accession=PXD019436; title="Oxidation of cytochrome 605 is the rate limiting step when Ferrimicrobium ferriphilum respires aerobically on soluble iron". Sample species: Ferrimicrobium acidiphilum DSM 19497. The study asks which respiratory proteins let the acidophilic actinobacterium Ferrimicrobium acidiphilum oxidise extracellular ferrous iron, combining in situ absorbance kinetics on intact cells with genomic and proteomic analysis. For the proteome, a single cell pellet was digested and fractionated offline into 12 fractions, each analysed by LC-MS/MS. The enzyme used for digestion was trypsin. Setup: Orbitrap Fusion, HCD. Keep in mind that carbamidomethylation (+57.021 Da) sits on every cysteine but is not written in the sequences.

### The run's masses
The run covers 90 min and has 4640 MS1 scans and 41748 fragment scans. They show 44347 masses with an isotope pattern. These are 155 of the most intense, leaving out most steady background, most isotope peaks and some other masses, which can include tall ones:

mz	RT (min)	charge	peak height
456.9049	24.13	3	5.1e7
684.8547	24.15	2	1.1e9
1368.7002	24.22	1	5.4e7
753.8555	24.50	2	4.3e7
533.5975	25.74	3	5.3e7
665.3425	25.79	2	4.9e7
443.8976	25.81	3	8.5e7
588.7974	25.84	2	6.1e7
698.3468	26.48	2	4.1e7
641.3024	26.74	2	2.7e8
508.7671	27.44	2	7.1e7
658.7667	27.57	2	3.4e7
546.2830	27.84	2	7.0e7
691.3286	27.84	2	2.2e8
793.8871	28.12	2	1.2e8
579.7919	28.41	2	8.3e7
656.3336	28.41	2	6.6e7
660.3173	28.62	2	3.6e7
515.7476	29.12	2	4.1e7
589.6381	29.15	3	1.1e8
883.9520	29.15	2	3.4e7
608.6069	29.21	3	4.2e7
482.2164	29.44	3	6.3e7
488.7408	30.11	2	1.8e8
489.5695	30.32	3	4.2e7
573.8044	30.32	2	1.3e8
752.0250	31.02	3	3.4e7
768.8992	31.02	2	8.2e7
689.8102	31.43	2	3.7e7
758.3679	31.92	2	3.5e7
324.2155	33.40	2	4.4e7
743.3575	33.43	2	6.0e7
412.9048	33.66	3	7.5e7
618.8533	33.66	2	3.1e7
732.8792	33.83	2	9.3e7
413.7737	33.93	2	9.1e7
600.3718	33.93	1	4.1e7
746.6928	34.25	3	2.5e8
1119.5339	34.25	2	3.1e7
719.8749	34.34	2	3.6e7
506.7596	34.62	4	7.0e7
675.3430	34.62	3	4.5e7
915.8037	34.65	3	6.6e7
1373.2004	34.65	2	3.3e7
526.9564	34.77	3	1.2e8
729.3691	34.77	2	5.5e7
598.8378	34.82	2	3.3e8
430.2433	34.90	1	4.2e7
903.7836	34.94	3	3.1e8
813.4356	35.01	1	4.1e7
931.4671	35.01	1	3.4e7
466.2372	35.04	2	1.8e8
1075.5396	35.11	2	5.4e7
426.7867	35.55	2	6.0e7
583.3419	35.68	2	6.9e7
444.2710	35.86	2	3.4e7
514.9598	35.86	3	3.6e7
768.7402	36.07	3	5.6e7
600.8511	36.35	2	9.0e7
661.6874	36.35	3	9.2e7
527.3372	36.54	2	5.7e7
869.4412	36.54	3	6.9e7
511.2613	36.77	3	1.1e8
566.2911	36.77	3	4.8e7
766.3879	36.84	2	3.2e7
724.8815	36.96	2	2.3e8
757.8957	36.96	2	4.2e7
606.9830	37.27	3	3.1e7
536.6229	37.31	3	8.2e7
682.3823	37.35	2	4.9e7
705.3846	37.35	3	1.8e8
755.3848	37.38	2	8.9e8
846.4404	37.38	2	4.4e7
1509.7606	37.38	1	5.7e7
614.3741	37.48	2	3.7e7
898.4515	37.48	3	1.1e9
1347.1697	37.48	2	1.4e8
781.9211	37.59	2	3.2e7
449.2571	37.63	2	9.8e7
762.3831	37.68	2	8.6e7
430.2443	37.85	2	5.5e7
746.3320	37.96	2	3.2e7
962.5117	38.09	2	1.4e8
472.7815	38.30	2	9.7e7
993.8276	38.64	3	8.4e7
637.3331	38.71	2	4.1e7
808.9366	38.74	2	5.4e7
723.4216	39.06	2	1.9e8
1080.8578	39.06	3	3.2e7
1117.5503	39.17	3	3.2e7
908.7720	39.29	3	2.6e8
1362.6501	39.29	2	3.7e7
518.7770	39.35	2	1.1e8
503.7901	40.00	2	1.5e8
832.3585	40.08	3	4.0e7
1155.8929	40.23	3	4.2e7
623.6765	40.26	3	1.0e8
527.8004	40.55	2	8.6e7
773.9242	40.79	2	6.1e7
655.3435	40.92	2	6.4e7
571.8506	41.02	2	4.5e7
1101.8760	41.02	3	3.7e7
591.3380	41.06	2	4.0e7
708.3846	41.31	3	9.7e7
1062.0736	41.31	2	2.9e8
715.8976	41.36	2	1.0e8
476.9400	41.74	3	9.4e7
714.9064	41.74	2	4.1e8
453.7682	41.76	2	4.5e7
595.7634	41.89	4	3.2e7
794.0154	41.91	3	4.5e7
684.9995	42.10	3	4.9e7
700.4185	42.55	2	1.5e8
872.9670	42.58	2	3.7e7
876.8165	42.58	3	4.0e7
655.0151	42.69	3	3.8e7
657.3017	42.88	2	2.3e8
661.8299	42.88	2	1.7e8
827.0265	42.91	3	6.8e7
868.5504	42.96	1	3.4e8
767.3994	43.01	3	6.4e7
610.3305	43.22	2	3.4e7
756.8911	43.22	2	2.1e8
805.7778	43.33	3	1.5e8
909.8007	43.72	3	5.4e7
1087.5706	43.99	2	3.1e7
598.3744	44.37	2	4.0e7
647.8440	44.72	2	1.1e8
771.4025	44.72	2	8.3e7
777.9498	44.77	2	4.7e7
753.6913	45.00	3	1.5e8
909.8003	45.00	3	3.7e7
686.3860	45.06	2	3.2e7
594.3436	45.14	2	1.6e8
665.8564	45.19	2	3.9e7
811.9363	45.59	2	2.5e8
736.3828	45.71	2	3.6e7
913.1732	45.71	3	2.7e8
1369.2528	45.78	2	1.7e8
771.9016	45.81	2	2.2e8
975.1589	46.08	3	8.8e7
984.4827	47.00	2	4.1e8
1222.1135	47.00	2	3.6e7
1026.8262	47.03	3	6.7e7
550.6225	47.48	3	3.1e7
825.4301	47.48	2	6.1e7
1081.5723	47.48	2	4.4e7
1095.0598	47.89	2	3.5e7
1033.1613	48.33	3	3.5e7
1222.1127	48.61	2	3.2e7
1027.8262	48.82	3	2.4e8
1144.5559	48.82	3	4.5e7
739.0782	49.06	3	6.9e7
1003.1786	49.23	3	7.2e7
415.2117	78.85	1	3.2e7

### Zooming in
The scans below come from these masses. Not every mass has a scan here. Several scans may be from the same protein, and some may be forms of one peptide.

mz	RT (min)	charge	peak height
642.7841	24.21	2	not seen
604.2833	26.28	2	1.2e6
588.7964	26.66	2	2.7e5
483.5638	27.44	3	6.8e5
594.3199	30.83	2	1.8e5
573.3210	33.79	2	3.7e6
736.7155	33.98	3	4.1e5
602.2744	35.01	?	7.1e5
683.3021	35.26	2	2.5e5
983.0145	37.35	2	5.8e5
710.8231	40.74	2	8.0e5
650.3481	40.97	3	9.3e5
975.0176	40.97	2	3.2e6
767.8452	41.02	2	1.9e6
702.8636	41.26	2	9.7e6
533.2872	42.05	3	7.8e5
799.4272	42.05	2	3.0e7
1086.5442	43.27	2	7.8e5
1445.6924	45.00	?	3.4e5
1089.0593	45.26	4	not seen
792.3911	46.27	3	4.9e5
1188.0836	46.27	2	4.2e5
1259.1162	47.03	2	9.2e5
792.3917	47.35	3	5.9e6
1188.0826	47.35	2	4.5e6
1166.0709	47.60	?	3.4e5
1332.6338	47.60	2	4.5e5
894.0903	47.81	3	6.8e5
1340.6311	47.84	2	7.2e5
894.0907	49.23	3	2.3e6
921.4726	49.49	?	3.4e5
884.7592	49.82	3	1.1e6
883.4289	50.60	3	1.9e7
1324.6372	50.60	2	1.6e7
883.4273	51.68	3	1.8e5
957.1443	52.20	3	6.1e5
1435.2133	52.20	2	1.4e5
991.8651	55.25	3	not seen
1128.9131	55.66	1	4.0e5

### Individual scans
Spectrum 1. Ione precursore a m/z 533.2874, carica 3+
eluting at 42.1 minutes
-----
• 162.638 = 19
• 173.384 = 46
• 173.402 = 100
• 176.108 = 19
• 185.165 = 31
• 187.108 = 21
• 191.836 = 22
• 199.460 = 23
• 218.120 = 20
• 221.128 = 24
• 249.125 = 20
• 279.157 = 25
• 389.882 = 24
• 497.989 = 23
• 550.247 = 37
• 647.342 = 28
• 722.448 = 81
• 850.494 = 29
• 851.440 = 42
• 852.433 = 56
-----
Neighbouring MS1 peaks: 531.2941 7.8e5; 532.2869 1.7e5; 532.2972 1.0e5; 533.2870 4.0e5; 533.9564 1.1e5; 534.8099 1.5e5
Candidate peptides:
- FTVDSPTQFTLTLK	0.90
Annotated peaks:
| m/z | ion |
|---|---|
| 722.448 | y6 |
| 850.494 | y7 |
| 249.125 | b2 |
| 550.247 | b5 |
| 221.128 | a2 |

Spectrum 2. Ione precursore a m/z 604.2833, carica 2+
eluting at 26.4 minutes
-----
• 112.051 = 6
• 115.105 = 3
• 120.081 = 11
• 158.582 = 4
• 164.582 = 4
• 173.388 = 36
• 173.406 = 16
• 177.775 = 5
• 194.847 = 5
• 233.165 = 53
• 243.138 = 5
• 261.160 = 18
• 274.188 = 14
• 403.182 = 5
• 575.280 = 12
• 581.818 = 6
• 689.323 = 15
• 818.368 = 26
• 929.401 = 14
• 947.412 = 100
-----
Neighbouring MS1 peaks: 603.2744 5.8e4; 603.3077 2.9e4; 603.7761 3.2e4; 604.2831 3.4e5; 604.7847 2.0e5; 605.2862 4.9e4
Candidate peptides: unassigned

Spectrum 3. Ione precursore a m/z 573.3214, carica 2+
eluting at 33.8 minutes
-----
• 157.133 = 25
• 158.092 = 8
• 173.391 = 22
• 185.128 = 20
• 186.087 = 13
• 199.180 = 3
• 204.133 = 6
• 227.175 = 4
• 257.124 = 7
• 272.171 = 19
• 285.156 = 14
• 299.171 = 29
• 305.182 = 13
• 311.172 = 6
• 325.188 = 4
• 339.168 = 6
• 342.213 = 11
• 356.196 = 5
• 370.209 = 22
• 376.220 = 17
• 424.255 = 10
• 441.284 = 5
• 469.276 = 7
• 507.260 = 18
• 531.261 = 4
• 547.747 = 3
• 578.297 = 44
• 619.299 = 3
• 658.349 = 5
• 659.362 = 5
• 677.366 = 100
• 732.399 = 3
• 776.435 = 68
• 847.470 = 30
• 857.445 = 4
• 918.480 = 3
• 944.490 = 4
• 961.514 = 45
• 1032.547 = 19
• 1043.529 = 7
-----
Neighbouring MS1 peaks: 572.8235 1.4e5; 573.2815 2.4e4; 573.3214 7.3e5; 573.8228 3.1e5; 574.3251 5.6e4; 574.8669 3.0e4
Candidate peptides:
- LANAVVAMATGK	0.99
Annotated peaks:
| m/z | ion |
|---|---|
| 204.133 | y2 |
| 305.182 | y3 |
| 376.220 | y4 |
| 507.260 | y5 |
| 578.297 | y6 |
| 677.366 | y7 |
| 776.435 | y8 |
| 847.470 | y9 |
| 961.514 | y10 |
| 1032.547 | y11 |
| 185.128 | b2 |
| 299.171 | b3 |
| 370.209 | b4 |
| 469.276 | b5 |
| 944.490 | y10-NH3 |
| 157.133 | a2 |
| 342.213 | a4 |
| 441.284 | a5 |
| 158.092 | internal AN-CO |
| 186.087 | internal AN |
| 257.124 | internal ANA |
| 285.156 | internal NAV |

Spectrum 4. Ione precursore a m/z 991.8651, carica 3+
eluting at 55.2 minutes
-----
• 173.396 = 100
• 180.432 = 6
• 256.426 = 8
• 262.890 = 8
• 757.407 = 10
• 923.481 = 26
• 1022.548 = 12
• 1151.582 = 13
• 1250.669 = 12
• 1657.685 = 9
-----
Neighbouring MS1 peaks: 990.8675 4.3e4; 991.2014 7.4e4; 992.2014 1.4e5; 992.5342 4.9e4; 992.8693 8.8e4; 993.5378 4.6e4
Candidate peptides:
- TETAAIGLFPNLDPVAIVEVGDYTGVAIK	0.60
- none of these	0.40
Annotated peaks:
| m/z | ion |
|---|---|
| 923.481 | y9 |
| 1022.548 | y10 |
| 1151.582 | y11 |
| 1250.669 | y12 |
| 757.407 | b8 |

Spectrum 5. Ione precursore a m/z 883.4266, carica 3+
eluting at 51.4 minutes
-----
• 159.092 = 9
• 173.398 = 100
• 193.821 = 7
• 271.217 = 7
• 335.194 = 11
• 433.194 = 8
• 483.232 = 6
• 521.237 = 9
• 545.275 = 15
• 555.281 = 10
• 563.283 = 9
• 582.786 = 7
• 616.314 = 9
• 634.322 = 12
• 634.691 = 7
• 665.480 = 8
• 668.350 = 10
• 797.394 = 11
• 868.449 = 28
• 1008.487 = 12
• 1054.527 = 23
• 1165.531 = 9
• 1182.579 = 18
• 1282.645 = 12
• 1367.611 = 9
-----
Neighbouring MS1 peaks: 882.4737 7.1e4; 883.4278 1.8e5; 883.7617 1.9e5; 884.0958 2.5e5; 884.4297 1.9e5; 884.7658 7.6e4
Candidate peptides:
- AGGYTIAPWATDYVQWAELGYTSK	0.90
Annotated peaks:
| m/z | ion |
|---|---|
| 335.194 | y3 |
| 555.281 | y5 |
| 668.350 | y6 |
| 797.394 | y7 |
| 868.449 | y8 |
| 1054.527 | y9 |
| 1182.579 | y10 |
| 563.283 | b6 |
| 634.322 | b7 |
| 1367.611 | b13 |
| 159.092 | y3-H2O^2 |
| 1165.531 | y10-NH3 |
| 582.786 | y10-H2O^2 |
| 545.275 | b6-H2O |
| 616.314 | b7-H2O |

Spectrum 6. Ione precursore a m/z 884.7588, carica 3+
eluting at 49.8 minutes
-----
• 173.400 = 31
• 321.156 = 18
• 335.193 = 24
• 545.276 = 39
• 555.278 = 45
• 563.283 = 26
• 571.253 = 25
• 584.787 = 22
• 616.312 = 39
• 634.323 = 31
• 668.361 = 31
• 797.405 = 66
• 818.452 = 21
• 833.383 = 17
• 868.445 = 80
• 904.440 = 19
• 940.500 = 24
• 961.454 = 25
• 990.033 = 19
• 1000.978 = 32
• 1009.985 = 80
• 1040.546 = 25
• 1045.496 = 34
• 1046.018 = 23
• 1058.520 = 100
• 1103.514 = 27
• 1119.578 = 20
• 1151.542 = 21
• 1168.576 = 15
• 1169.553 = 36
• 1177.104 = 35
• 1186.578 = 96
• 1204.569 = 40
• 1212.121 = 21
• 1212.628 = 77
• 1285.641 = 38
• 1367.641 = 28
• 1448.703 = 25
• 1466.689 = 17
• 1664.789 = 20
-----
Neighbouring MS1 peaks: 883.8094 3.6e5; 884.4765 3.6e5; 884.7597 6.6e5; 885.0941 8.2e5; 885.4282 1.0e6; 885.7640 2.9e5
Compared with scan 5, the neutral mass is about 4.00 Da heavier. The peaks in common include scan 5's b6, b7, y3, y5, y6, y7 and y8. Moved by the same mass: that scan's y9 to 1058.520, y10 to 1186.578.
Candidate peptides:
- AGGYTIAPWATDYVQW[Trp->Kynurenin]AELGYTSK	0.85
- none of these	0.15
Annotated peaks:
| m/z | ion |
|---|---|
| 335.193 | y3 |
| 555.278 | y5 |
| 668.361 | y6 |
| 797.405 | y7 |
| 868.445 | y8 |
| 1058.520 | y9 |
| 1186.578 | y10 |
| 1285.641 | y11 |
| 1448.703 | y12 |
| 1664.789 | y14 |
| 961.454 | y16^2 |
| 1009.985 | y17^2 |
| 1045.496 | y18^2 |
| 563.283 | b6 |
| 634.323 | b7 |
| 1204.569 | b12 |
| 1367.641 | b13 |
| 1466.689 | b14 |
| 1168.576 | y10-H2O |
| 1169.553 | y10-NH3 |
| 584.787 | y10-H2O^2 |
| 1000.978 | y17-H2O^2 |
| 545.276 | b6-H2O |
| 616.312 | b7-H2O |
| 571.253 | internal PWATD |

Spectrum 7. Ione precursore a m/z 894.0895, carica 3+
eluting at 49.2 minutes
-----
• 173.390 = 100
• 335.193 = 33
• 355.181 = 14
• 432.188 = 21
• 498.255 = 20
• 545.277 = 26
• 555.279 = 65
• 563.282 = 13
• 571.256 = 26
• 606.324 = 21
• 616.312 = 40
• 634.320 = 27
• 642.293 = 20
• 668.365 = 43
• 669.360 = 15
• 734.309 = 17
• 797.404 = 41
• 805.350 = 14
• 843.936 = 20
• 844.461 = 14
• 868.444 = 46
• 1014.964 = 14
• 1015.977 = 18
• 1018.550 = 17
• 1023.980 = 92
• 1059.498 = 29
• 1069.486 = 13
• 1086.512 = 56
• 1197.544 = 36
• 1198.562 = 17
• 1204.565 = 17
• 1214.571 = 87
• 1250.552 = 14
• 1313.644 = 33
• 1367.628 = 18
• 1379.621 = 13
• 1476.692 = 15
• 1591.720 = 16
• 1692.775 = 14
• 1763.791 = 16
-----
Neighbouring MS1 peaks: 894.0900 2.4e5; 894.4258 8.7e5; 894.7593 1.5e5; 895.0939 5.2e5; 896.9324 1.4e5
Compared with scan 5, the neutral mass is about 31.99 Da heavier. Shared peaks include that scan's b6, b7, b13, y3, y5, y6, y7 and y8. Moved by the same mass: that scan's y9 to 1086.512, y10 to 1214.571.
Candidate peptides:
- AGGYTIAPWATDYVQW[Dioxidation]AELGYTSK	0.90
Annotated peaks:
| m/z | ion |
|---|---|
| 335.193 | y3 |
| 498.255 | y4 |
| 555.279 | y5 |
| 668.365 | y6 |
| 797.404 | y7 |
| 868.444 | y8 |
| 1086.512 | y9 |
| 1214.571 | y10 |
| 1313.644 | y11 |
| 1476.692 | y12 |
| 1591.720 | y13 |
| 1692.775 | y14 |
| 1023.980 | y17^2 |
| 1059.498 | y18^2 |
| 563.282 | b6 |
| 634.320 | b7 |
| 1204.565 | b12 |
| 1367.628 | b13 |
| 1069.486 | y9-NH3 |
| 1197.544 | y10-NH3 |
| 1014.964 | y17-H2O^2 |
| 432.188 | b5-H2O |
| 545.277 | b6-H2O |
| 616.312 | b7-H2O |
| 606.324 | a7 |
| 571.256 | internal PWATD |

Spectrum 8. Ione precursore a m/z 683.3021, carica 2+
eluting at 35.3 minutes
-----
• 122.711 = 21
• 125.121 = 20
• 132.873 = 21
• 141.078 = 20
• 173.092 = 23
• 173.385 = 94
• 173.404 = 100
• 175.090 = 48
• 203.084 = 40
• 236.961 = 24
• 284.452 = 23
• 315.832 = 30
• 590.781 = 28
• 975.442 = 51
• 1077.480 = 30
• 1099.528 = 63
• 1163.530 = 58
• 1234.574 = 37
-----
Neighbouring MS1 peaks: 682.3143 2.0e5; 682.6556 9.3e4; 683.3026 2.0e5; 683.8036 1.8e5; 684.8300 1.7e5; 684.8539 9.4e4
Candidate peptides:
- MASTGYM[Oxidation]AGFWK	0.70
- MASTGYMAGFW[Oxidation]K	0.10
- none of these	0.20
Annotated peaks (best match):
| m/z | ion |
|---|---|
| 975.442 | y8 |
| 1163.530 | y10 |
| 1234.574 | y11 |
| 203.084 | b2 |
| 1099.528 | y10-CH4SO |
| 175.090 | a2 |

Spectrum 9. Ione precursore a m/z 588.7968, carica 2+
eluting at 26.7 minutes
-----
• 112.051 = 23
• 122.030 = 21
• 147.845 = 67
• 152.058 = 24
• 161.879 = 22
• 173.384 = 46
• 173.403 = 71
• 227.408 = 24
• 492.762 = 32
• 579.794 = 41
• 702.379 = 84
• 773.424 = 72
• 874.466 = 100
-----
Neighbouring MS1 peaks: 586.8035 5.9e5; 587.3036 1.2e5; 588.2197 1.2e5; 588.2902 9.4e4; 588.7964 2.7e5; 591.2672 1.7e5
Candidate peptides:
- SSQTAEVDALR	0.90
Annotated peaks:
| m/z | ion |
|---|---|
| 702.379 | y6 |
| 773.424 | y7 |
| 874.466 | y8 |
| 492.762 | y9-H2O^2 |
| 579.794 | prec-H2O^2 |

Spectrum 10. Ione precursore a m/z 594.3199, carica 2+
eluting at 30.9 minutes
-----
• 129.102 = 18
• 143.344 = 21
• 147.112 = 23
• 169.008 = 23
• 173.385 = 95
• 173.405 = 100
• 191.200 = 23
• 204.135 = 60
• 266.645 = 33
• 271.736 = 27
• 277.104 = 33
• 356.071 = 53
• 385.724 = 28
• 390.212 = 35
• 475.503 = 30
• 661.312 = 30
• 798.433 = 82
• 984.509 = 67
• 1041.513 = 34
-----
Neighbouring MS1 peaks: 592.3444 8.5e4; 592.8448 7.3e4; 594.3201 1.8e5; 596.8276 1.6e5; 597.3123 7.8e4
Candidate peptides:
- GPLRNPYWGK	0.75
- none of these	0.25
Annotated peaks:
| m/z | ion |
|---|---|
| 147.112 | y1 |
| 204.135 | y2 |
| 390.212 | y3 |
| 798.433 | b7 |
| 984.509 | b8 |
| 1041.513 | b9 |
| 129.102 | y1-H2O |

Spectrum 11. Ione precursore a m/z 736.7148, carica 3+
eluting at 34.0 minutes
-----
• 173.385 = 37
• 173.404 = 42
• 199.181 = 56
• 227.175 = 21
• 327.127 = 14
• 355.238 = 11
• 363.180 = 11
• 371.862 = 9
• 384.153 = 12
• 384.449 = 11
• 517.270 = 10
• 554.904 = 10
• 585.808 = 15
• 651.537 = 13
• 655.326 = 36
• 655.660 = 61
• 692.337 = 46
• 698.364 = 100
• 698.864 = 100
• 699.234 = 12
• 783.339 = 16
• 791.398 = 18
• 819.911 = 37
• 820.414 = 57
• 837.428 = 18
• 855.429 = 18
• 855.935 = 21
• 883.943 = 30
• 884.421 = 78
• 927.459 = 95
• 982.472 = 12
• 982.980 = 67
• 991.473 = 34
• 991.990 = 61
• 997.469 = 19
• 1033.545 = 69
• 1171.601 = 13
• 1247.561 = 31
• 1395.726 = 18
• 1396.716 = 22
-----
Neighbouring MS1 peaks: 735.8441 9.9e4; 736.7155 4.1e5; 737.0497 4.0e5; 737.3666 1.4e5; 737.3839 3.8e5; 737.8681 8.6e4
Candidate peptides:
- LIQSGAGWPQHPVGGSYLANR	0.99
Annotated peaks:
| m/z | ion |
|---|---|
| 837.428 | y8 |
| 1033.545 | y10 |
| 517.270 | y10^2 |
| 585.808 | y11^2 |
| 1395.726 | y13 |
| 698.364 | y13^2 |
| 791.398 | y14^2 |
| 819.911 | y15^2 |
| 855.429 | y16^2 |
| 883.943 | y17^2 |
| 927.459 | y18^2 |
| 991.473 | y19^2 |
| 227.175 | b2 |
| 355.238 | b3 |
| 982.472 | y19-H2O^2 |
| 982.980 | y19-NH3^2 |
| 199.181 | a2 |
| 363.180 | internal PQH |
| 698.864 | y13^2 13C |
| 820.414 | y15^2 13C |
| 855.935 | y16^2 13C |

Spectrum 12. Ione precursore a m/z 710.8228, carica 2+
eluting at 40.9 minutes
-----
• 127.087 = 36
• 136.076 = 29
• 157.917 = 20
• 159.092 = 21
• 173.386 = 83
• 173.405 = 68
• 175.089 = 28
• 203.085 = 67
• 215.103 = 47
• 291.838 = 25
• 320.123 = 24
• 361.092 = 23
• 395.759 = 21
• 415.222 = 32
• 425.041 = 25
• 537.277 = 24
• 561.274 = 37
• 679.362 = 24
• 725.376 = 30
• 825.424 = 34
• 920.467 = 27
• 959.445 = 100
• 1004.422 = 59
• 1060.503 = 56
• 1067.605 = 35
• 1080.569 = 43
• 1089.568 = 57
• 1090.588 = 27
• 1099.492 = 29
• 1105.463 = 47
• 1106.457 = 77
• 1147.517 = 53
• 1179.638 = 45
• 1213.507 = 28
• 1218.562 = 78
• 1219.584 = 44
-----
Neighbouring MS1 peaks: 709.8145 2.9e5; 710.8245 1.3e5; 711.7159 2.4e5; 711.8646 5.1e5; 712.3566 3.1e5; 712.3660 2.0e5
Candidate peptides:
- AMASTGYMAGFWK	0.90
Annotated peaks:
| m/z | ion |
|---|---|
| 537.277 | y4 |
| 959.445 | y8 |
| 1060.503 | y9 |
| 1147.517 | y10 |
| 1218.562 | y11 |
| 203.085 | b2 |
| 175.089 | a2 |
| 136.076 | immonium Y |
| 159.092 | immonium W |

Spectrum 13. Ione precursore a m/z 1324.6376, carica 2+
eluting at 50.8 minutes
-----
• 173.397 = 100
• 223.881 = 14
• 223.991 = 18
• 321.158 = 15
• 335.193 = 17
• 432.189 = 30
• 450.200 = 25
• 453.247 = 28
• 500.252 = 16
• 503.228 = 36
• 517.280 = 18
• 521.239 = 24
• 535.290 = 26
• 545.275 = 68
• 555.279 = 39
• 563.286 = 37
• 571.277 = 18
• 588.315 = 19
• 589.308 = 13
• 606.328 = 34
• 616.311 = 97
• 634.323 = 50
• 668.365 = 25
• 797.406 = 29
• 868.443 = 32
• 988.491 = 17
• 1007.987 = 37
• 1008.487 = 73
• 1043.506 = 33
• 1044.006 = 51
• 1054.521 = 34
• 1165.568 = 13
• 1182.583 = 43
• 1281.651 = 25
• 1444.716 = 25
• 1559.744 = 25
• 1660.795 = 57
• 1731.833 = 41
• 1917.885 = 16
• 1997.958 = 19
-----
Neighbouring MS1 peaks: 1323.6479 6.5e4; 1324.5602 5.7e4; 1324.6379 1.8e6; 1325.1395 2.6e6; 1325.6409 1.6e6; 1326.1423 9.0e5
The same neutral mass as scan 5, in a different charge state. The peaks in common include that scan's b7, y3, y5, y6, y7, y8, y9 and y10.
Candidate peptides:
- AGGYTIAPWATDYVQWAELGYTSK	0.99
Annotated peaks:
| m/z | ion |
|---|---|
| 335.193 | y3 |
| 555.279 | y5 |
| 668.365 | y6 |
| 797.406 | y7 |
| 868.443 | y8 |
| 1054.521 | y9 |
| 1182.583 | y10 |
| 1281.651 | y11 |
| 1444.716 | y12 |
| 1559.744 | y13 |
| 1660.795 | y14 |
| 1731.833 | y15 |
| 1007.987 | y17^2 |
| 1043.506 | y18^2 |
| 450.200 | b5 |
| 563.286 | b6 |
| 634.323 | b7 |
| 988.491 | b10 |
| 1165.568 | y10-NH3 |
| 432.189 | b5-H2O |
| 545.275 | b6-H2O |
| 616.311 | b7-H2O |
| 535.290 | a6 |
| 606.328 | a7 |
| 500.252 | internal WAEL |
| 1008.487 | y17^2 13C |
| 1044.006 | y18^2 13C |

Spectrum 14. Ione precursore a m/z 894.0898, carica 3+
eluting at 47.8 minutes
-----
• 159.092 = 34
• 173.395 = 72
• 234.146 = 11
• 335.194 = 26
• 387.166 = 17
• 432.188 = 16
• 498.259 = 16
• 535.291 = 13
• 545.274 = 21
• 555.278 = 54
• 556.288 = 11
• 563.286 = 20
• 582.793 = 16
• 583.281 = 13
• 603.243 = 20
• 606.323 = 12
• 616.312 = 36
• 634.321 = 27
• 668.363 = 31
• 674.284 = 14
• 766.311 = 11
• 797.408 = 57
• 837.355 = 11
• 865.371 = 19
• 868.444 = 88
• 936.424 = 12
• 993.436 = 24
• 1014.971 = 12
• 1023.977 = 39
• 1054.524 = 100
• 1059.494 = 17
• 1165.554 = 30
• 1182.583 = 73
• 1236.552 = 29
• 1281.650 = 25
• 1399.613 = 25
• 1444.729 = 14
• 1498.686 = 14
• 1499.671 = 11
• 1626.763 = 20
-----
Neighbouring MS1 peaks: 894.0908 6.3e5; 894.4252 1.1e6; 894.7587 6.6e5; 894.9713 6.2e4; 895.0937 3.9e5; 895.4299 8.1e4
The same precursor as scan 7. A modification may sit on another residue here, which would move the fragments between the two sites. Recurring here: scan 7's y3, y4, y5, y6, y7, y8, y17^2 and y18^2.
Candidate peptides:
- AGGYTIAPW[Dioxidation]ATDYVQWAELGYTSK	0.85
- none of these	0.15
Annotated peaks:
| m/z | ion |
|---|---|
| 234.146 | y2 |
| 335.194 | y3 |
| 498.259 | y4 |
| 555.278 | y5 |
| 668.363 | y6 |
| 797.408 | y7 |
| 868.444 | y8 |
| 1054.524 | y9 |
| 1182.583 | y10 |
| 1281.650 | y11 |
| 1444.729 | y12 |
| 1023.977 | y17^2 |
| 1059.494 | y18^2 |
| 563.286 | b6 |
| 634.321 | b7 |
| 1236.552 | b12 |
| 1399.613 | b13 |
| 1498.686 | b14 |
| 1626.763 | b15 |
| 159.092 | y3-H2O^2 |
| 1165.554 | y10-NH3 |
| 582.793 | y10-H2O^2 |
| 583.281 | y10-NH3^2 |
| 1014.971 | y17-H2O^2 |
| 432.188 | b5-H2O |
| 545.274 | b6-H2O |
| 616.312 | b7-H2O |
| 535.291 | a6 |
| 606.323 | a7 |
| 387.166 | internal APW[Dioxidation] |
| 603.243 | internal PW[Dioxidation]ATD |
| 766.311 | internal PW[Dioxidation]ATDY |

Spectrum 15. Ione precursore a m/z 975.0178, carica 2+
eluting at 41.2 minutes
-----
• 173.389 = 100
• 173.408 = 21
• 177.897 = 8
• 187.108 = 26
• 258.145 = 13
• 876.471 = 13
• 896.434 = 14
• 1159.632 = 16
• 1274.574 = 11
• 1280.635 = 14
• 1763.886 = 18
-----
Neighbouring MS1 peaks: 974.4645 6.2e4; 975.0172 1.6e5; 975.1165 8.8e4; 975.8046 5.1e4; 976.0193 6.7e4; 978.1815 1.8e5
Candidate peptides:
- AVSLLNAAAGNGIAHTMVAPA	0.60
- none of these	0.40
Annotated peaks:
| m/z | ion |
|---|---|
| 187.108 | y2 |
| 1280.635 | y14 |
| 258.145 | b3 |

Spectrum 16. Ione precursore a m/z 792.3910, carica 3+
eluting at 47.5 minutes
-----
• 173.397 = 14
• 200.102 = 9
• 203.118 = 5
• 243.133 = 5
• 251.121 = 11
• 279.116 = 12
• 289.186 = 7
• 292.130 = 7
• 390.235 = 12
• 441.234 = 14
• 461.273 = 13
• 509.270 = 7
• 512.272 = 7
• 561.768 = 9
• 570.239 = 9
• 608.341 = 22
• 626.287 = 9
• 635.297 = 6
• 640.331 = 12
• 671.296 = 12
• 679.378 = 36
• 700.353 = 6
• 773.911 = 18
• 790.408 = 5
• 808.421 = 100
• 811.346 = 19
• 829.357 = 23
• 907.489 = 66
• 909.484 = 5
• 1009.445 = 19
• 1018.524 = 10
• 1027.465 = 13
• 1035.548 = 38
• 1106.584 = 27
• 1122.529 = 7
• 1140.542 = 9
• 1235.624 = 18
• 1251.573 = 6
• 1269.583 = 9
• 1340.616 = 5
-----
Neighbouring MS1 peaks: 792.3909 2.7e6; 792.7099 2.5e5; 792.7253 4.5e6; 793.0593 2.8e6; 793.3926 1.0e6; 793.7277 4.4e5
Candidate peptides:
- FMYQTGTPTLQ[Deamidated]AQVEAFATAAK	0.99
Annotated peaks:
| m/z | ion |
|---|---|
| 289.186 | y3 |
| 390.235 | y4 |
| 461.273 | y5 |
| 608.341 | y6 |
| 679.378 | y7 |
| 808.421 | y8 |
| 907.489 | y9 |
| 1035.548 | y10 |
| 1106.584 | y11 |
| 1235.624 | y12 |
| 773.911 | y15^2 |
| 279.116 | b2 |
| 570.239 | b4 |
| 829.357 | b7 |
| 1027.465 | b9 |
| 1140.542 | b10 |
| 1269.583 | b11 |
| 1340.616 | b12 |
| 790.408 | y8-H2O |
| 1018.524 | y10-NH3 |
| 509.270 | y10-H2O^2 |
| 811.346 | b7-H2O |
| 1009.445 | b9-H2O |
| 1122.529 | b10-H2O |
| 1251.573 | b11-H2O |
| 251.121 | a2 |
| 200.102 | internal AQ |
| 243.133 | internal LQ[Deamidated] |
| 292.130 | internal YQ |
| 441.234 | internal PTLQ[Deamidated] |
| 512.272 | internal PTLQ[Deamidated]A |
| 640.331 | internal PTLQ[Deamidated]AQ |

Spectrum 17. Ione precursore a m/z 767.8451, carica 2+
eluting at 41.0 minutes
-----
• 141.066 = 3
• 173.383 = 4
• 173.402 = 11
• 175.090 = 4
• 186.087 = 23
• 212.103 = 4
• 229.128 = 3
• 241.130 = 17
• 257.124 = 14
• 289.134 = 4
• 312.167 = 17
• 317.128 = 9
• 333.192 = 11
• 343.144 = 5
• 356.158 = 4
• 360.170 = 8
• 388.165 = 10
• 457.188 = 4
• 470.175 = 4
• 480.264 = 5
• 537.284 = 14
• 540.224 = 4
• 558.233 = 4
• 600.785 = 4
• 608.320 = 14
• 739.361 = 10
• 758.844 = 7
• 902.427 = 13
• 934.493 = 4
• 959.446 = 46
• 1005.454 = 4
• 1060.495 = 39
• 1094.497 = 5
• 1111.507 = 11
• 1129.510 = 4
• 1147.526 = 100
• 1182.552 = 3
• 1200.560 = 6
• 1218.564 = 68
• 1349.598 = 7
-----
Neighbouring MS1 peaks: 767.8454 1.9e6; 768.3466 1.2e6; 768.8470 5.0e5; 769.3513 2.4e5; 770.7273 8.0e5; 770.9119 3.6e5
Compared with scan 12, this peptide measures about 114.04 Da heavier. Shared peaks include scan 12's y4, y8, y9, y10 and y11. Shifted by that mass: that scan's b2 to 317.128 (b4 here).
Candidate peptides:
- GGAMASTGYMAGFWK	0.99
Annotated peaks:
| m/z | ion |
|---|---|
| 333.192 | y2 |
| 480.264 | y3 |
| 537.284 | y4 |
| 608.320 | y5 |
| 739.361 | y6 |
| 902.427 | y7 |
| 959.446 | y8 |
| 1060.495 | y9 |
| 1147.526 | y10 |
| 1218.564 | y11 |
| 1349.598 | y12 |
| 186.087 | b3 |
| 317.128 | b4 |
| 388.165 | b5 |
| 1129.510 | y10-H2O |
| 1200.560 | y11-H2O |
| 600.785 | y11-H2O^2 |
| 457.188 | b6-H2O |
| 558.233 | b7-H2O |
| 289.134 | a4 |
| 360.170 | a5 |
| 758.844 | prec-H2O^2 |

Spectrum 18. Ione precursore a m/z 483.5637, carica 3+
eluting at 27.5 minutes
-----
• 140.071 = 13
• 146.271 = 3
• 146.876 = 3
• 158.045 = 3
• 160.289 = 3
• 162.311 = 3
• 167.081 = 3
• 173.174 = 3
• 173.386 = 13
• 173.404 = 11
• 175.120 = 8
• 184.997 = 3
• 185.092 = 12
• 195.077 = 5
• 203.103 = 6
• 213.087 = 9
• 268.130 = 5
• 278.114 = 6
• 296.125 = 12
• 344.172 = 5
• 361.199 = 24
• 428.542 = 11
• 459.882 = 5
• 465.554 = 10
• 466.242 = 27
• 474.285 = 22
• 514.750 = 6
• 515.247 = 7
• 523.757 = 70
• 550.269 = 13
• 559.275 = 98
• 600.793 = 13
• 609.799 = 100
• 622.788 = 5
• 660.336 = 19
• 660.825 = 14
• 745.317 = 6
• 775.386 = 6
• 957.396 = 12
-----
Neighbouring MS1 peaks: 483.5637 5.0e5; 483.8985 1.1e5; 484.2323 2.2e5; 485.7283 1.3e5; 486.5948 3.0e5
Candidate peptides:
- ETTADRDGEIWR	0.99
Annotated peaks:
| m/z | ion |
|---|---|
| 175.120 | y1 |
| 361.199 | y2 |
| 474.285 | y3 |
| 466.242 | y7^2 |
| 523.757 | y8^2 |
| 559.275 | y9^2 |
| 609.799 | y10^2 |
| 344.172 | y2-NH3 |
| 514.750 | y8-H2O^2 |
| 515.247 | y8-NH3^2 |
| 550.269 | y9-H2O^2 |
| 600.793 | y10-H2O^2 |
| 213.087 | b2-H2O |
| 957.396 | b9-H2O |
| 203.103 | a2 |

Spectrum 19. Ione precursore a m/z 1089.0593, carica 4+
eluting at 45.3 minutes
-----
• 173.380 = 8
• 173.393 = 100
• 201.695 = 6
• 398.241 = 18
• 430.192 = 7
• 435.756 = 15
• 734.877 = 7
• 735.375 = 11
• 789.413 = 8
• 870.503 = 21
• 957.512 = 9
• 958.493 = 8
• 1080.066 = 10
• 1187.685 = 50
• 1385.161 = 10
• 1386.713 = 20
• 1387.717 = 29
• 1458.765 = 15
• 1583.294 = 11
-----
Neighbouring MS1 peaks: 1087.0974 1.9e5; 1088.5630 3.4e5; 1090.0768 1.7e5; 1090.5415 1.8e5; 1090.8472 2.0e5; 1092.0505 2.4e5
Candidate peptides: not identified

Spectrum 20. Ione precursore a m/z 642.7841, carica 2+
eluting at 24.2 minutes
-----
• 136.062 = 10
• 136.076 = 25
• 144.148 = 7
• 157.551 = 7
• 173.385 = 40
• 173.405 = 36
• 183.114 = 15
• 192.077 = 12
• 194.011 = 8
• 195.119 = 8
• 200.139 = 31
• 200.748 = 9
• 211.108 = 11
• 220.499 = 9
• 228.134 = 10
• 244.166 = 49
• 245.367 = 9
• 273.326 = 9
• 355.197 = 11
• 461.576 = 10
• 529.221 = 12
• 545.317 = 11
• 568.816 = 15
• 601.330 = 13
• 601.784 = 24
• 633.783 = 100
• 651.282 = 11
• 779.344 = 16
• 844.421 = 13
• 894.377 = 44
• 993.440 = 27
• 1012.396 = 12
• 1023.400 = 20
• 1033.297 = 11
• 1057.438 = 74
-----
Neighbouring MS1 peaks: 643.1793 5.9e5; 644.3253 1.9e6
Candidate peptides:
- QVYDQM[Oxidation]MEPK	0.55
- QVYDQMM[Oxidation]EPK	0.45
Annotated peaks (best match):
| m/z | ion |
|---|---|
| 244.166 | y2 |
| 651.282 | y5 |
| 779.344 | y6 |
| 894.377 | y7 |
| 1057.438 | y8 |
| 529.221 | y8^2 |
| 228.134 | b2 |
| 355.197 | y3-H2O |
| 993.440 | y8-CH4SO |
| 211.108 | b2-NH3 |
| 1023.400 | b8-H2O |
| 200.139 | a2 |
| 633.783 | prec-H2O^2 |
| 136.076 | immonium Y |

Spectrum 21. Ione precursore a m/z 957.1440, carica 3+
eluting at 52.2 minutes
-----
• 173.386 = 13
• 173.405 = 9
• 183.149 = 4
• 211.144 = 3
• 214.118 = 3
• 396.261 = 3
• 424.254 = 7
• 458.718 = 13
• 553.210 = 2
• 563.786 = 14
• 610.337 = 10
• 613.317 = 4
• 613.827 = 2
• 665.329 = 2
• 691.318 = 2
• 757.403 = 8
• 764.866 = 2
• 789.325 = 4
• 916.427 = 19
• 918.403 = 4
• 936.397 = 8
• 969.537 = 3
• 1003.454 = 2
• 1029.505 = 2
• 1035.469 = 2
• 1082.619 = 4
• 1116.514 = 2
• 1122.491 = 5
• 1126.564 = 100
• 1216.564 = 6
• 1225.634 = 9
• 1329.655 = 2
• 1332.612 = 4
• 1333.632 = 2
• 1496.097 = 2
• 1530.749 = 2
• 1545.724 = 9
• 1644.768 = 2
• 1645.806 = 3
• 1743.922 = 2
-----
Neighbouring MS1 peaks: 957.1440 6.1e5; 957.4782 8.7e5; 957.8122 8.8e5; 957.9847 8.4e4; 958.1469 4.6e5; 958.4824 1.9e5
Candidate peptides:
- VNPLWFTDNELTDVVPLPQQSWDR	0.99
Annotated peaks:
| m/z | ion |
|---|---|
| 691.318 | y5 |
| 916.427 | y7 |
| 458.718 | y7^2 |
| 1029.505 | y8 |
| 1126.564 | y9 |
| 563.786 | y9^2 |
| 1225.634 | y10 |
| 613.317 | y10^2 |
| 214.118 | b2 |
| 424.254 | b4 |
| 610.337 | b5 |
| 757.403 | b6 |
| 1216.564 | b10 |
| 1329.655 | b11 |
| 1545.724 | b13 |
| 396.261 | a4 |
| 183.149 | internal PL-CO |
| 211.144 | internal PL |

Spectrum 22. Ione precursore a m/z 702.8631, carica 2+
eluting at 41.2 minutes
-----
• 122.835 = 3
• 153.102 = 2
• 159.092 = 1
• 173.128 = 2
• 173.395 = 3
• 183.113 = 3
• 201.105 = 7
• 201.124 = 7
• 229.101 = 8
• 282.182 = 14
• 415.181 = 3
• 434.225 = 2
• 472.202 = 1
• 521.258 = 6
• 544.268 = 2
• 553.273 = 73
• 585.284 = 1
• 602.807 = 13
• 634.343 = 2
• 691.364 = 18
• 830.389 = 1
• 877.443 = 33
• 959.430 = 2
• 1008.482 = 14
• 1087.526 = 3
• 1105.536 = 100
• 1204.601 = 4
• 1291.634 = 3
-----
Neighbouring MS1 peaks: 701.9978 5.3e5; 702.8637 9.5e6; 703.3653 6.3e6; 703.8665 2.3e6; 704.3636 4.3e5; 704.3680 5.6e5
Candidate peptides:
- LSVPMWGLSGTEK	0.99
Annotated peaks:
| m/z | ion |
|---|---|
| 434.225 | y4 |
| 521.258 | y5 |
| 634.343 | y6 |
| 691.364 | y7 |
| 877.443 | y8 |
| 1008.482 | y9 |
| 1105.536 | y10 |
| 553.273 | y10^2 |
| 1204.601 | y11 |
| 602.807 | y11^2 |
| 1291.634 | y12 |
| 201.124 | b2 |
| 1087.526 | y10-H2O |
| 544.268 | y10-H2O^2 |
| 183.113 | b2-H2O |
| 282.182 | b3-H2O |
| 173.128 | a2 |
| 201.105 | internal PM-CO |
| 229.101 | internal PM |
| 415.181 | internal PMW |
| 472.202 | internal PMWG |
| 585.284 | internal PMWGL |
| 159.092 | immonium W |

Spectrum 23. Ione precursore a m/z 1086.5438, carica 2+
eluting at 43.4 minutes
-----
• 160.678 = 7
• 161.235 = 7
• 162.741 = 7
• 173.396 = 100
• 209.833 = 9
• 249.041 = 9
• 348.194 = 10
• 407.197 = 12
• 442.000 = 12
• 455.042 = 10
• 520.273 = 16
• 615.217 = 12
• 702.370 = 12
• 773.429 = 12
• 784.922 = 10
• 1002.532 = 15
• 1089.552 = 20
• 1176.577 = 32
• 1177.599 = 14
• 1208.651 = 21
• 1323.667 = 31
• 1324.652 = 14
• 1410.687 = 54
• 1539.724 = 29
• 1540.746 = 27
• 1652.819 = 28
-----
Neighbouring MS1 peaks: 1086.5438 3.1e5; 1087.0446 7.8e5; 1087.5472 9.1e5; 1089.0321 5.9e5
Candidate peptides:
- LSGYVLESFSSQTAEVDALR	0.90
Annotated peaks:
| m/z | ion |
|---|---|
| 702.370 | y6 |
| 773.429 | y7 |
| 1002.532 | y9 |
| 1089.552 | y10 |
| 1176.577 | y11 |
| 1323.667 | y12 |
| 1410.687 | y13 |
| 1539.724 | y14 |
| 1652.819 | y15 |
| 520.273 | b5 |

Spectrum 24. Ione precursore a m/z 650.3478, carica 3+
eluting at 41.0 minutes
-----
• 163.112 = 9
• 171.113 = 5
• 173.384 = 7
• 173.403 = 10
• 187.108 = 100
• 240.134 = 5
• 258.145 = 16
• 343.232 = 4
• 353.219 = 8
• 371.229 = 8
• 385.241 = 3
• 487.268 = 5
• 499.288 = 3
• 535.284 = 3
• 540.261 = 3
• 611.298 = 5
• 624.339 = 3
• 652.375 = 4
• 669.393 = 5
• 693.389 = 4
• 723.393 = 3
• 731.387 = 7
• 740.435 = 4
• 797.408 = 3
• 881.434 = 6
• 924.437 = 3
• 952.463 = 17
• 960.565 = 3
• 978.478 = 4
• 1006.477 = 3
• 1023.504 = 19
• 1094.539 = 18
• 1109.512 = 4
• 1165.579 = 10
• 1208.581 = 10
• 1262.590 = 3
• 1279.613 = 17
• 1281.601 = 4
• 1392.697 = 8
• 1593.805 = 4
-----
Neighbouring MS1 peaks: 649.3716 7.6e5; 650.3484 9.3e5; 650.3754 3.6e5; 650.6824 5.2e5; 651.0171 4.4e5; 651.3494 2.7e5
Candidate peptides:
- AVSLLNAAAGNGIAHTMVAPA	0.90
Annotated peaks:
| m/z | ion |
|---|---|
| 187.108 | y2 |
| 171.113 | b2 |
| 258.145 | b3 |
| 371.229 | b4 |
| 669.393 | b7 |
| 740.435 | b8 |
| 240.134 | b3-H2O |
| 353.219 | b4-H2O |
| 343.232 | a4 |

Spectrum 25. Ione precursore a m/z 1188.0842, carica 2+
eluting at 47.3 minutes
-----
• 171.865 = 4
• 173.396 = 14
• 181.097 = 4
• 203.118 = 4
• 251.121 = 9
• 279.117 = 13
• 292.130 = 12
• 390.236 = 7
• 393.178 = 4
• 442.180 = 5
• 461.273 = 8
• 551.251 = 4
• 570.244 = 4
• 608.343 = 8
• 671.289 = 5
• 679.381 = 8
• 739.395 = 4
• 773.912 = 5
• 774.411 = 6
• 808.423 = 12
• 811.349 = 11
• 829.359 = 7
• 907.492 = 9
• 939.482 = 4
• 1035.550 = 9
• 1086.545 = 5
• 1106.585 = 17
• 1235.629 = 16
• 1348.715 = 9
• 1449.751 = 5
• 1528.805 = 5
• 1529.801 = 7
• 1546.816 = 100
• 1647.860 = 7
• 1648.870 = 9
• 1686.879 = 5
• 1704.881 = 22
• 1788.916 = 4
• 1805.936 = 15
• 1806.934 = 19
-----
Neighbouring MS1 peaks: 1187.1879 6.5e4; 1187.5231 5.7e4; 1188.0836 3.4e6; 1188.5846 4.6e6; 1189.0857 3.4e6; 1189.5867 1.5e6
The same neutral mass as scan 16, at another charge and at about the same time. Recurring here: that scan's y6, y7, y8, y9, y10, y11, y12 and y15^2.
Candidate peptides:
- FMYQTGTPTLQ[Deamidated]AQVEAFATAAK	0.99
Annotated peaks:
| m/z | ion |
|---|---|
| 390.236 | y4 |
| 461.273 | y5 |
| 608.343 | y6 |
| 679.381 | y7 |
| 808.423 | y8 |
| 907.492 | y9 |
| 1035.550 | y10 |
| 1106.585 | y11 |
| 1235.629 | y12 |
| 1348.715 | y13 |
| 1449.751 | y14 |
| 1546.816 | y15 |
| 773.912 | y15^2 |
| 1647.860 | y16 |
| 1704.881 | y17 |
| 1805.936 | y18 |
| 279.117 | b2 |
| 442.180 | b3 |
| 570.244 | b4 |
| 671.289 | b5 |
| 829.359 | b7 |
| 1528.805 | y15-H2O |
| 1529.801 | y15-NH3 |
| 1686.879 | y17-H2O |
| 1788.916 | y18-NH3 |
| 811.349 | b7-H2O |
| 251.121 | a2 |
| 292.130 | internal YQ |
| 393.178 | internal YQT |
| 774.411 | y15^2 13C |
| 1648.870 | y16 13C |
| 1806.934 | y18 13C |

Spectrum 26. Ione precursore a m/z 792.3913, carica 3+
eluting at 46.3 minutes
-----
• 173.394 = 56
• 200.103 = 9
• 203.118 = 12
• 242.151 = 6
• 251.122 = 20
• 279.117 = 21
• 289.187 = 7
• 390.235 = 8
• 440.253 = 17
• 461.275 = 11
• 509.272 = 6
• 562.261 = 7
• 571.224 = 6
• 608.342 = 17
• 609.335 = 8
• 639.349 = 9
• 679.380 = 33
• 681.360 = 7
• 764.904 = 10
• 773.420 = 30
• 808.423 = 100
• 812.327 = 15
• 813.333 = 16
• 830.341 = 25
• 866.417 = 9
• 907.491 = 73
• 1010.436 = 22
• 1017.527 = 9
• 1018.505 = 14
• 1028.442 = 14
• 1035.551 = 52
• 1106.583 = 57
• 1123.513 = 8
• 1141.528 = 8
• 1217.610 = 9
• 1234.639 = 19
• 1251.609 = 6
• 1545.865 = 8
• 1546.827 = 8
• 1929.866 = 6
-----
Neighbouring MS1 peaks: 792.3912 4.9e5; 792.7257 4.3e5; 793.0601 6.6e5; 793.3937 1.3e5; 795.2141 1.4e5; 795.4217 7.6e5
Same precursor as scan 16. A modification may sit on another residue here, which would move the fragments between the two sites. The peaks in common include scan 16's y4, y5, y6, y7, y8, y9, y10 and y11.
Candidate peptides:
- FMYQ[Deamidated]TGTPTLQAQVEAFATAAK	0.95
Annotated peaks:
| m/z | ion |
|---|---|
| 289.187 | y3 |
| 390.235 | y4 |
| 461.275 | y5 |
| 608.342 | y6 |
| 679.380 | y7 |
| 808.423 | y8 |
| 907.491 | y9 |
| 1035.551 | y10 |
| 1106.583 | y11 |
| 1234.639 | y12 |
| 773.420 | y15^2 |
| 279.117 | b2 |
| 571.224 | b4 |
| 830.341 | b7 |
| 1028.442 | b9 |
| 1141.528 | b10 |
| 509.272 | y10-H2O^2 |
| 1217.610 | y12-NH3 |
| 764.904 | y15-NH3^2 |
| 812.327 | b7-H2O |
| 1010.436 | b9-H2O |
| 1123.513 | b10-H2O |
| 251.122 | a2 |
| 200.103 | internal QA |
| 242.151 | internal LQ |
| 440.253 | internal PTLQ |
| 639.349 | internal PTLQAQ |
| 813.333 | b7-H2O 13C |

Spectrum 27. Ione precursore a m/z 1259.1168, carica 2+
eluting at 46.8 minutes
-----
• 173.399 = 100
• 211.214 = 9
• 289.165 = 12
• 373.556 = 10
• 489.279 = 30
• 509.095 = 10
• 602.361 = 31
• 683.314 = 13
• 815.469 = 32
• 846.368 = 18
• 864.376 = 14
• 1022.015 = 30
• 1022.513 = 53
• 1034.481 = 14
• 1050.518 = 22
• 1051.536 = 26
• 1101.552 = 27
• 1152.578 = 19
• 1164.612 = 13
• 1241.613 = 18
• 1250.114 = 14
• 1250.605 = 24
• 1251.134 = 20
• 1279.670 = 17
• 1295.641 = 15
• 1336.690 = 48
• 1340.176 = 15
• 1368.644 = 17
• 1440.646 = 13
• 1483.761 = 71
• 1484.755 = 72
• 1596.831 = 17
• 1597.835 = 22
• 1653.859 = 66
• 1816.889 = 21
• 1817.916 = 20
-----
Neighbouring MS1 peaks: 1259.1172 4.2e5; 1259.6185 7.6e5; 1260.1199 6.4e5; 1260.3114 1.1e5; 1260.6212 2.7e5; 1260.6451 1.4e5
Candidate peptides:
- SQTTGPQ[Deamidated]YGIFGDSYVNVLSLNR	0.65
- none of these	0.35
Annotated peaks:
| m/z | ion |
|---|---|
| 289.165 | y2 |
| 489.279 | y4 |
| 602.361 | y5 |
| 815.469 | y7 |
| 1279.670 | y11 |
| 1336.690 | y12 |
| 1483.761 | y13 |
| 1596.831 | y14 |
| 1653.859 | y15 |
| 1022.015 | y18^2 |
| 1050.518 | y19^2 |
| 864.376 | b8 |
| 1034.481 | b10 |
| 1440.646 | b14 |
| 846.368 | b8-H2O |
| 1250.114 | prec-H2O^2 |
| 1250.605 | prec-NH3^2 |
| 1022.513 | y18^2 13C |
| 1484.755 | y13 13C |
| 1597.835 | y14 13C |

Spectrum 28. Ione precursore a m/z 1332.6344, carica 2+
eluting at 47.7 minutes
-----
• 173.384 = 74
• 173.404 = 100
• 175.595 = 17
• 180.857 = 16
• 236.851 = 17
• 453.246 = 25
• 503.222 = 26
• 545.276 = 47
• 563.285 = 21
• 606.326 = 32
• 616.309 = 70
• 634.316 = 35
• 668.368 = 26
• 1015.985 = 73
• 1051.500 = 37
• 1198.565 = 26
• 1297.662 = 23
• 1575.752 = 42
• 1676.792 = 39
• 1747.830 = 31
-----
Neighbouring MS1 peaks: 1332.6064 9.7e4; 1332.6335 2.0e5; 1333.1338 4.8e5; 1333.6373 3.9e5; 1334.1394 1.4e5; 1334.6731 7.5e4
Candidate peptides:
- AGGYTIAPWATDYVQW[Oxidation]AELGYTSK	0.35
- none of these	0.65
Annotated peaks:
| m/z | ion |
|---|---|
| 668.368 | y6 |
| 1198.565 | y10 |
| 1297.662 | y11 |
| 1575.752 | y13 |
| 1676.792 | y14 |
| 1747.830 | y15 |
| 1015.985 | y17^2 |
| 1051.500 | y18^2 |
| 563.285 | b6 |
| 634.316 | b7 |
| 545.276 | b6-H2O |
| 616.309 | b7-H2O |
| 606.326 | a7 |

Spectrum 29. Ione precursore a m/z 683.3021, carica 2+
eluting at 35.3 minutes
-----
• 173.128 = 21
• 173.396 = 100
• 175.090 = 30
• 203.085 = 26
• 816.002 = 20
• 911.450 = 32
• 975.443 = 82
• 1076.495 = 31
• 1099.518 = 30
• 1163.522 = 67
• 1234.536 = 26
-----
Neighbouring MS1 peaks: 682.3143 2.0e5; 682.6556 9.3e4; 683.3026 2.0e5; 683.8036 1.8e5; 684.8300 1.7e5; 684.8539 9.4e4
Candidate peptides:
- MASTGYM[Oxidation]AGFWK	0.70
- MASTGYMAGFW[Oxidation]K	0.20
Annotated peaks (best match):
| m/z | ion |
|---|---|
| 975.443 | y8 |
| 1076.495 | y9 |
| 1163.522 | y10 |
| 203.085 | b2 |
| 911.450 | y8-CH4SO |
| 1099.518 | y10-CH4SO |
| 175.090 | a2 |

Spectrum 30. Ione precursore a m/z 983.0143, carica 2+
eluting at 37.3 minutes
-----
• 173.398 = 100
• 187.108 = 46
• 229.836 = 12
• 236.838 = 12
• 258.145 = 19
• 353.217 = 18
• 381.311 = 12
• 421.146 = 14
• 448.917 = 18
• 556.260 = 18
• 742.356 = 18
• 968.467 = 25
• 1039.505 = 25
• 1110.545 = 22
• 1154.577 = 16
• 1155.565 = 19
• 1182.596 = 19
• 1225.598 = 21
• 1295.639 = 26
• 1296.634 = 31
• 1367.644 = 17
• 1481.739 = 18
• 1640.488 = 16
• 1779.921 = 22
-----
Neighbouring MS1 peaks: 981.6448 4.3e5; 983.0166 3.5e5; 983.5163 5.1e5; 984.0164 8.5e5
Candidate peptides:
- AVSLLNAAAGNGIAHTM[Oxidation]VAPA	0.85
- none of these	0.15
Annotated peaks:
| m/z | ion |
|---|---|
| 187.108 | y2 |
| 742.356 | y7 |
| 1154.577 | y12 |
| 1225.598 | y13 |
| 1296.634 | y14 |
| 1481.739 | y16 |
| 258.145 | b3 |
| 353.217 | b4-H2O |

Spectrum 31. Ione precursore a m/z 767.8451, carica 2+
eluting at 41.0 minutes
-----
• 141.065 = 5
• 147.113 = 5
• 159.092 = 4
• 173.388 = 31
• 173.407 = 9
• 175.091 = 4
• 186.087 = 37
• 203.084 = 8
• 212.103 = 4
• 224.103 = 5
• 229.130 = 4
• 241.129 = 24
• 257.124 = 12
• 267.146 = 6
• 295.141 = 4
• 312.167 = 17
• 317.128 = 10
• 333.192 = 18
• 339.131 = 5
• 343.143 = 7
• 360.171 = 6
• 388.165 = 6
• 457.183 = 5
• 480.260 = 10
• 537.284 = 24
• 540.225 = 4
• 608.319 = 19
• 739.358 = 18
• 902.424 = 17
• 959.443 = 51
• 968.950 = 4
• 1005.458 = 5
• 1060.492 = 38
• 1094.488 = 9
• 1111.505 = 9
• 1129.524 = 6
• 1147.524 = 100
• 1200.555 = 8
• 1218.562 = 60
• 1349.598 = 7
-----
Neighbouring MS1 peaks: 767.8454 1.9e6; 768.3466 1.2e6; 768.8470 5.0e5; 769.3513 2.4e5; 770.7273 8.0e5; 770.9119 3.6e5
Same precursor as scan 17 and at about the same time. The peaks in common include that scan's y5, y6, y7, y8, y9, y10, y11 and y12.
Candidate peptides:
- GGAMASTGYMAGFWK	0.99
Annotated peaks:
| m/z | ion |
|---|---|
| 147.113 | y1 |
| 333.192 | y2 |
| 480.260 | y3 |
| 537.284 | y4 |
| 608.319 | y5 |
| 739.358 | y6 |
| 902.424 | y7 |
| 959.443 | y8 |
| 1060.492 | y9 |
| 1147.524 | y10 |
| 1218.562 | y11 |
| 1349.598 | y12 |
| 186.087 | b3 |
| 317.128 | b4 |
| 388.165 | b5 |
| 1200.555 | y11-H2O |
| 457.183 | b6-H2O |
| 360.171 | a5 |
| 175.091 | internal AM-CO |
| 203.084 | internal AM |
| 159.092 | immonium W |

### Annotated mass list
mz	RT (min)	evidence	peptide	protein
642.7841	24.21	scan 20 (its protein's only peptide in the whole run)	QVYDQM[Oxidation]MEPK (site uncertain)	nqo6 (rests on one peptide)
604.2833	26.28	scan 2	no label	-
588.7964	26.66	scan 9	SSQTAEVDALR	Bacterial extracellular solute-binding protein (A0A0D8FX36)
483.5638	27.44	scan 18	ETTADRDGEIWR	aidB
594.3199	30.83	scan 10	GPLRNPYWGK (uncertain)	Uncharacterized protein (A0A0D8FU75), if the peptide is right
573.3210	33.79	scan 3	LANAVVAMATGK	aidB
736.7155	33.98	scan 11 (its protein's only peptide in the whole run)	LIQSGAGWPQHPVGGSYLANR	Major facilitator superfamily protein (A0A0D8FYG2) (rests on one peptide)
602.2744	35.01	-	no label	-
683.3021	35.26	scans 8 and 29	MASTGYM[Oxidation]AGFWK (site uncertain)	Uncharacterized protein (A0A0D8FU75)
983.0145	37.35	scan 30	AVSLLNAAAGNGIAHTM[Oxidation]VAPA	Uncharacterized protein (A0A0D8FU75)
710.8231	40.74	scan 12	AMASTGYMAGFWK	Uncharacterized protein (A0A0D8FU75)
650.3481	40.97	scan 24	AVSLLNAAAGNGIAHTMVAPA	Uncharacterized protein (A0A0D8FU75)
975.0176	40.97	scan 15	AVSLLNAAAGNGIAHTMVAPA (uncertain)	Uncharacterized protein (A0A0D8FU75), if the peptide is right
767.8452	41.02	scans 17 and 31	GGAMASTGYMAGFWK	Uncharacterized protein (A0A0D8FU75)
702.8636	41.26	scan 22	LSVPMWGLSGTEK	Uncharacterized protein (A0A0D8FU75)
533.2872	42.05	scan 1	FTVDSPTQFTLTLK	Bacterial extracellular solute-binding protein (A0A0D8FX36)
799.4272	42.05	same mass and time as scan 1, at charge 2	FTVDSPTQFTLTLK	Bacterial extracellular solute-binding protein (A0A0D8FX36)
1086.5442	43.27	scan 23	LSGYVLESFSSQTAEVDALR	Bacterial extracellular solute-binding protein (A0A0D8FX36)
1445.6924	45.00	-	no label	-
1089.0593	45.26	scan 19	no label	-
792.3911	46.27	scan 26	FMYQ[Deamidated]TGTPTLQAQVEAFATAAK	Bacterial extracellular solute-binding protein (A0A0D8FX36)
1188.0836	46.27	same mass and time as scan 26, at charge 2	FMYQ[Deamidated]TGTPTLQAQVEAFATAAK	Bacterial extracellular solute-binding protein (A0A0D8FX36)
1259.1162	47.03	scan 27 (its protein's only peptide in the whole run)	SQTTGPQ[Deamidated]YGIFGDSYVNVLSLNR (uncertain)	kdpC2, if the peptide is right (rests on one peptide)
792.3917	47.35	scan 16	FMYQTGTPTLQ[Deamidated]AQVEAFATAAK	Bacterial extracellular solute-binding protein (A0A0D8FX36)
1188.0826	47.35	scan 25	FMYQTGTPTLQ[Deamidated]AQVEAFATAAK	Bacterial extracellular solute-binding protein (A0A0D8FX36)
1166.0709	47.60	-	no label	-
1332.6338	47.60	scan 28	AGGYTIAPWATDYVQW[Oxidation]AELGYTSK (only a guess)	Bacterial extracellular solute-binding protein (A0A0D8FX36), if the peptide is right
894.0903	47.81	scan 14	AGGYTIAPW[Dioxidation]ATDYVQWAELGYTSK	Bacterial extracellular solute-binding protein (A0A0D8FX36)
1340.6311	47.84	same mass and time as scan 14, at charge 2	AGGYTIAPW[Dioxidation]ATDYVQWAELGYTSK	Bacterial extracellular solute-binding protein (A0A0D8FX36)
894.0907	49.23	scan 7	AGGYTIAPWATDYVQW[Dioxidation]AELGYTSK	Bacterial extracellular solute-binding protein (A0A0D8FX36)
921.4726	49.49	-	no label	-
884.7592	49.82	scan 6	AGGYTIAPWATDYVQW[Trp->Kynurenin]AELGYTSK	Bacterial extracellular solute-binding protein (A0A0D8FX36)
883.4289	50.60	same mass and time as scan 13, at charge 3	AGGYTIAPWATDYVQWAELGYTSK	Bacterial extracellular solute-binding protein (A0A0D8FX36)
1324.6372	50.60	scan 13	AGGYTIAPWATDYVQWAELGYTSK	Bacterial extracellular solute-binding protein (A0A0D8FX36)
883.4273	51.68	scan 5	AGGYTIAPWATDYVQWAELGYTSK	Bacterial extracellular solute-binding protein (A0A0D8FX36)
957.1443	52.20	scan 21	VNPLWFTDNELTDVVPLPQQSWDR	Bacterial extracellular solute-binding protein (A0A0D8FX36)
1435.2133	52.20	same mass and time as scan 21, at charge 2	VNPLWFTDNELTDVVPLPQQSWDR	Bacterial extracellular solute-binding protein (A0A0D8FX36)
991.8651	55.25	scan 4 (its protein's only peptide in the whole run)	TETAAIGLFPNLDPVAIVEVGDYTGVAIK (uncertain)	cbiD, if the peptide is right (rests on one peptide)
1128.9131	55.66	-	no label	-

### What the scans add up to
- Scans 1, 5, 6, 7, 9, 13, 14, 16, 21, 23, 25 and 26: 6 peptides of Bacterial extracellular solute-binding protein (FEAC_02050, A0A0D8FX36). These scans cover residues 162-175, 178-201, 276-295, 317-340 and 448-469 of its 605 residues. Scan 28 may belong here too.
- Scans 3 and 18: 2 peptides of Putative acyl-CoA dehydrogenase AidB (aidB, A0A0D8FRF4). These scans cover residues 174-185 and 282-293 of its 534 residues.
- Scans 12, 17, 22, 24, 29, 30 and 31: 5 peptides of Uncharacterized protein (FEAC_24950, A0A0D8FU75). These scans cover residues 127-147, 150-162 and 209-223 of its 226 residues. Scans 8, 10 and 15 may belong here too.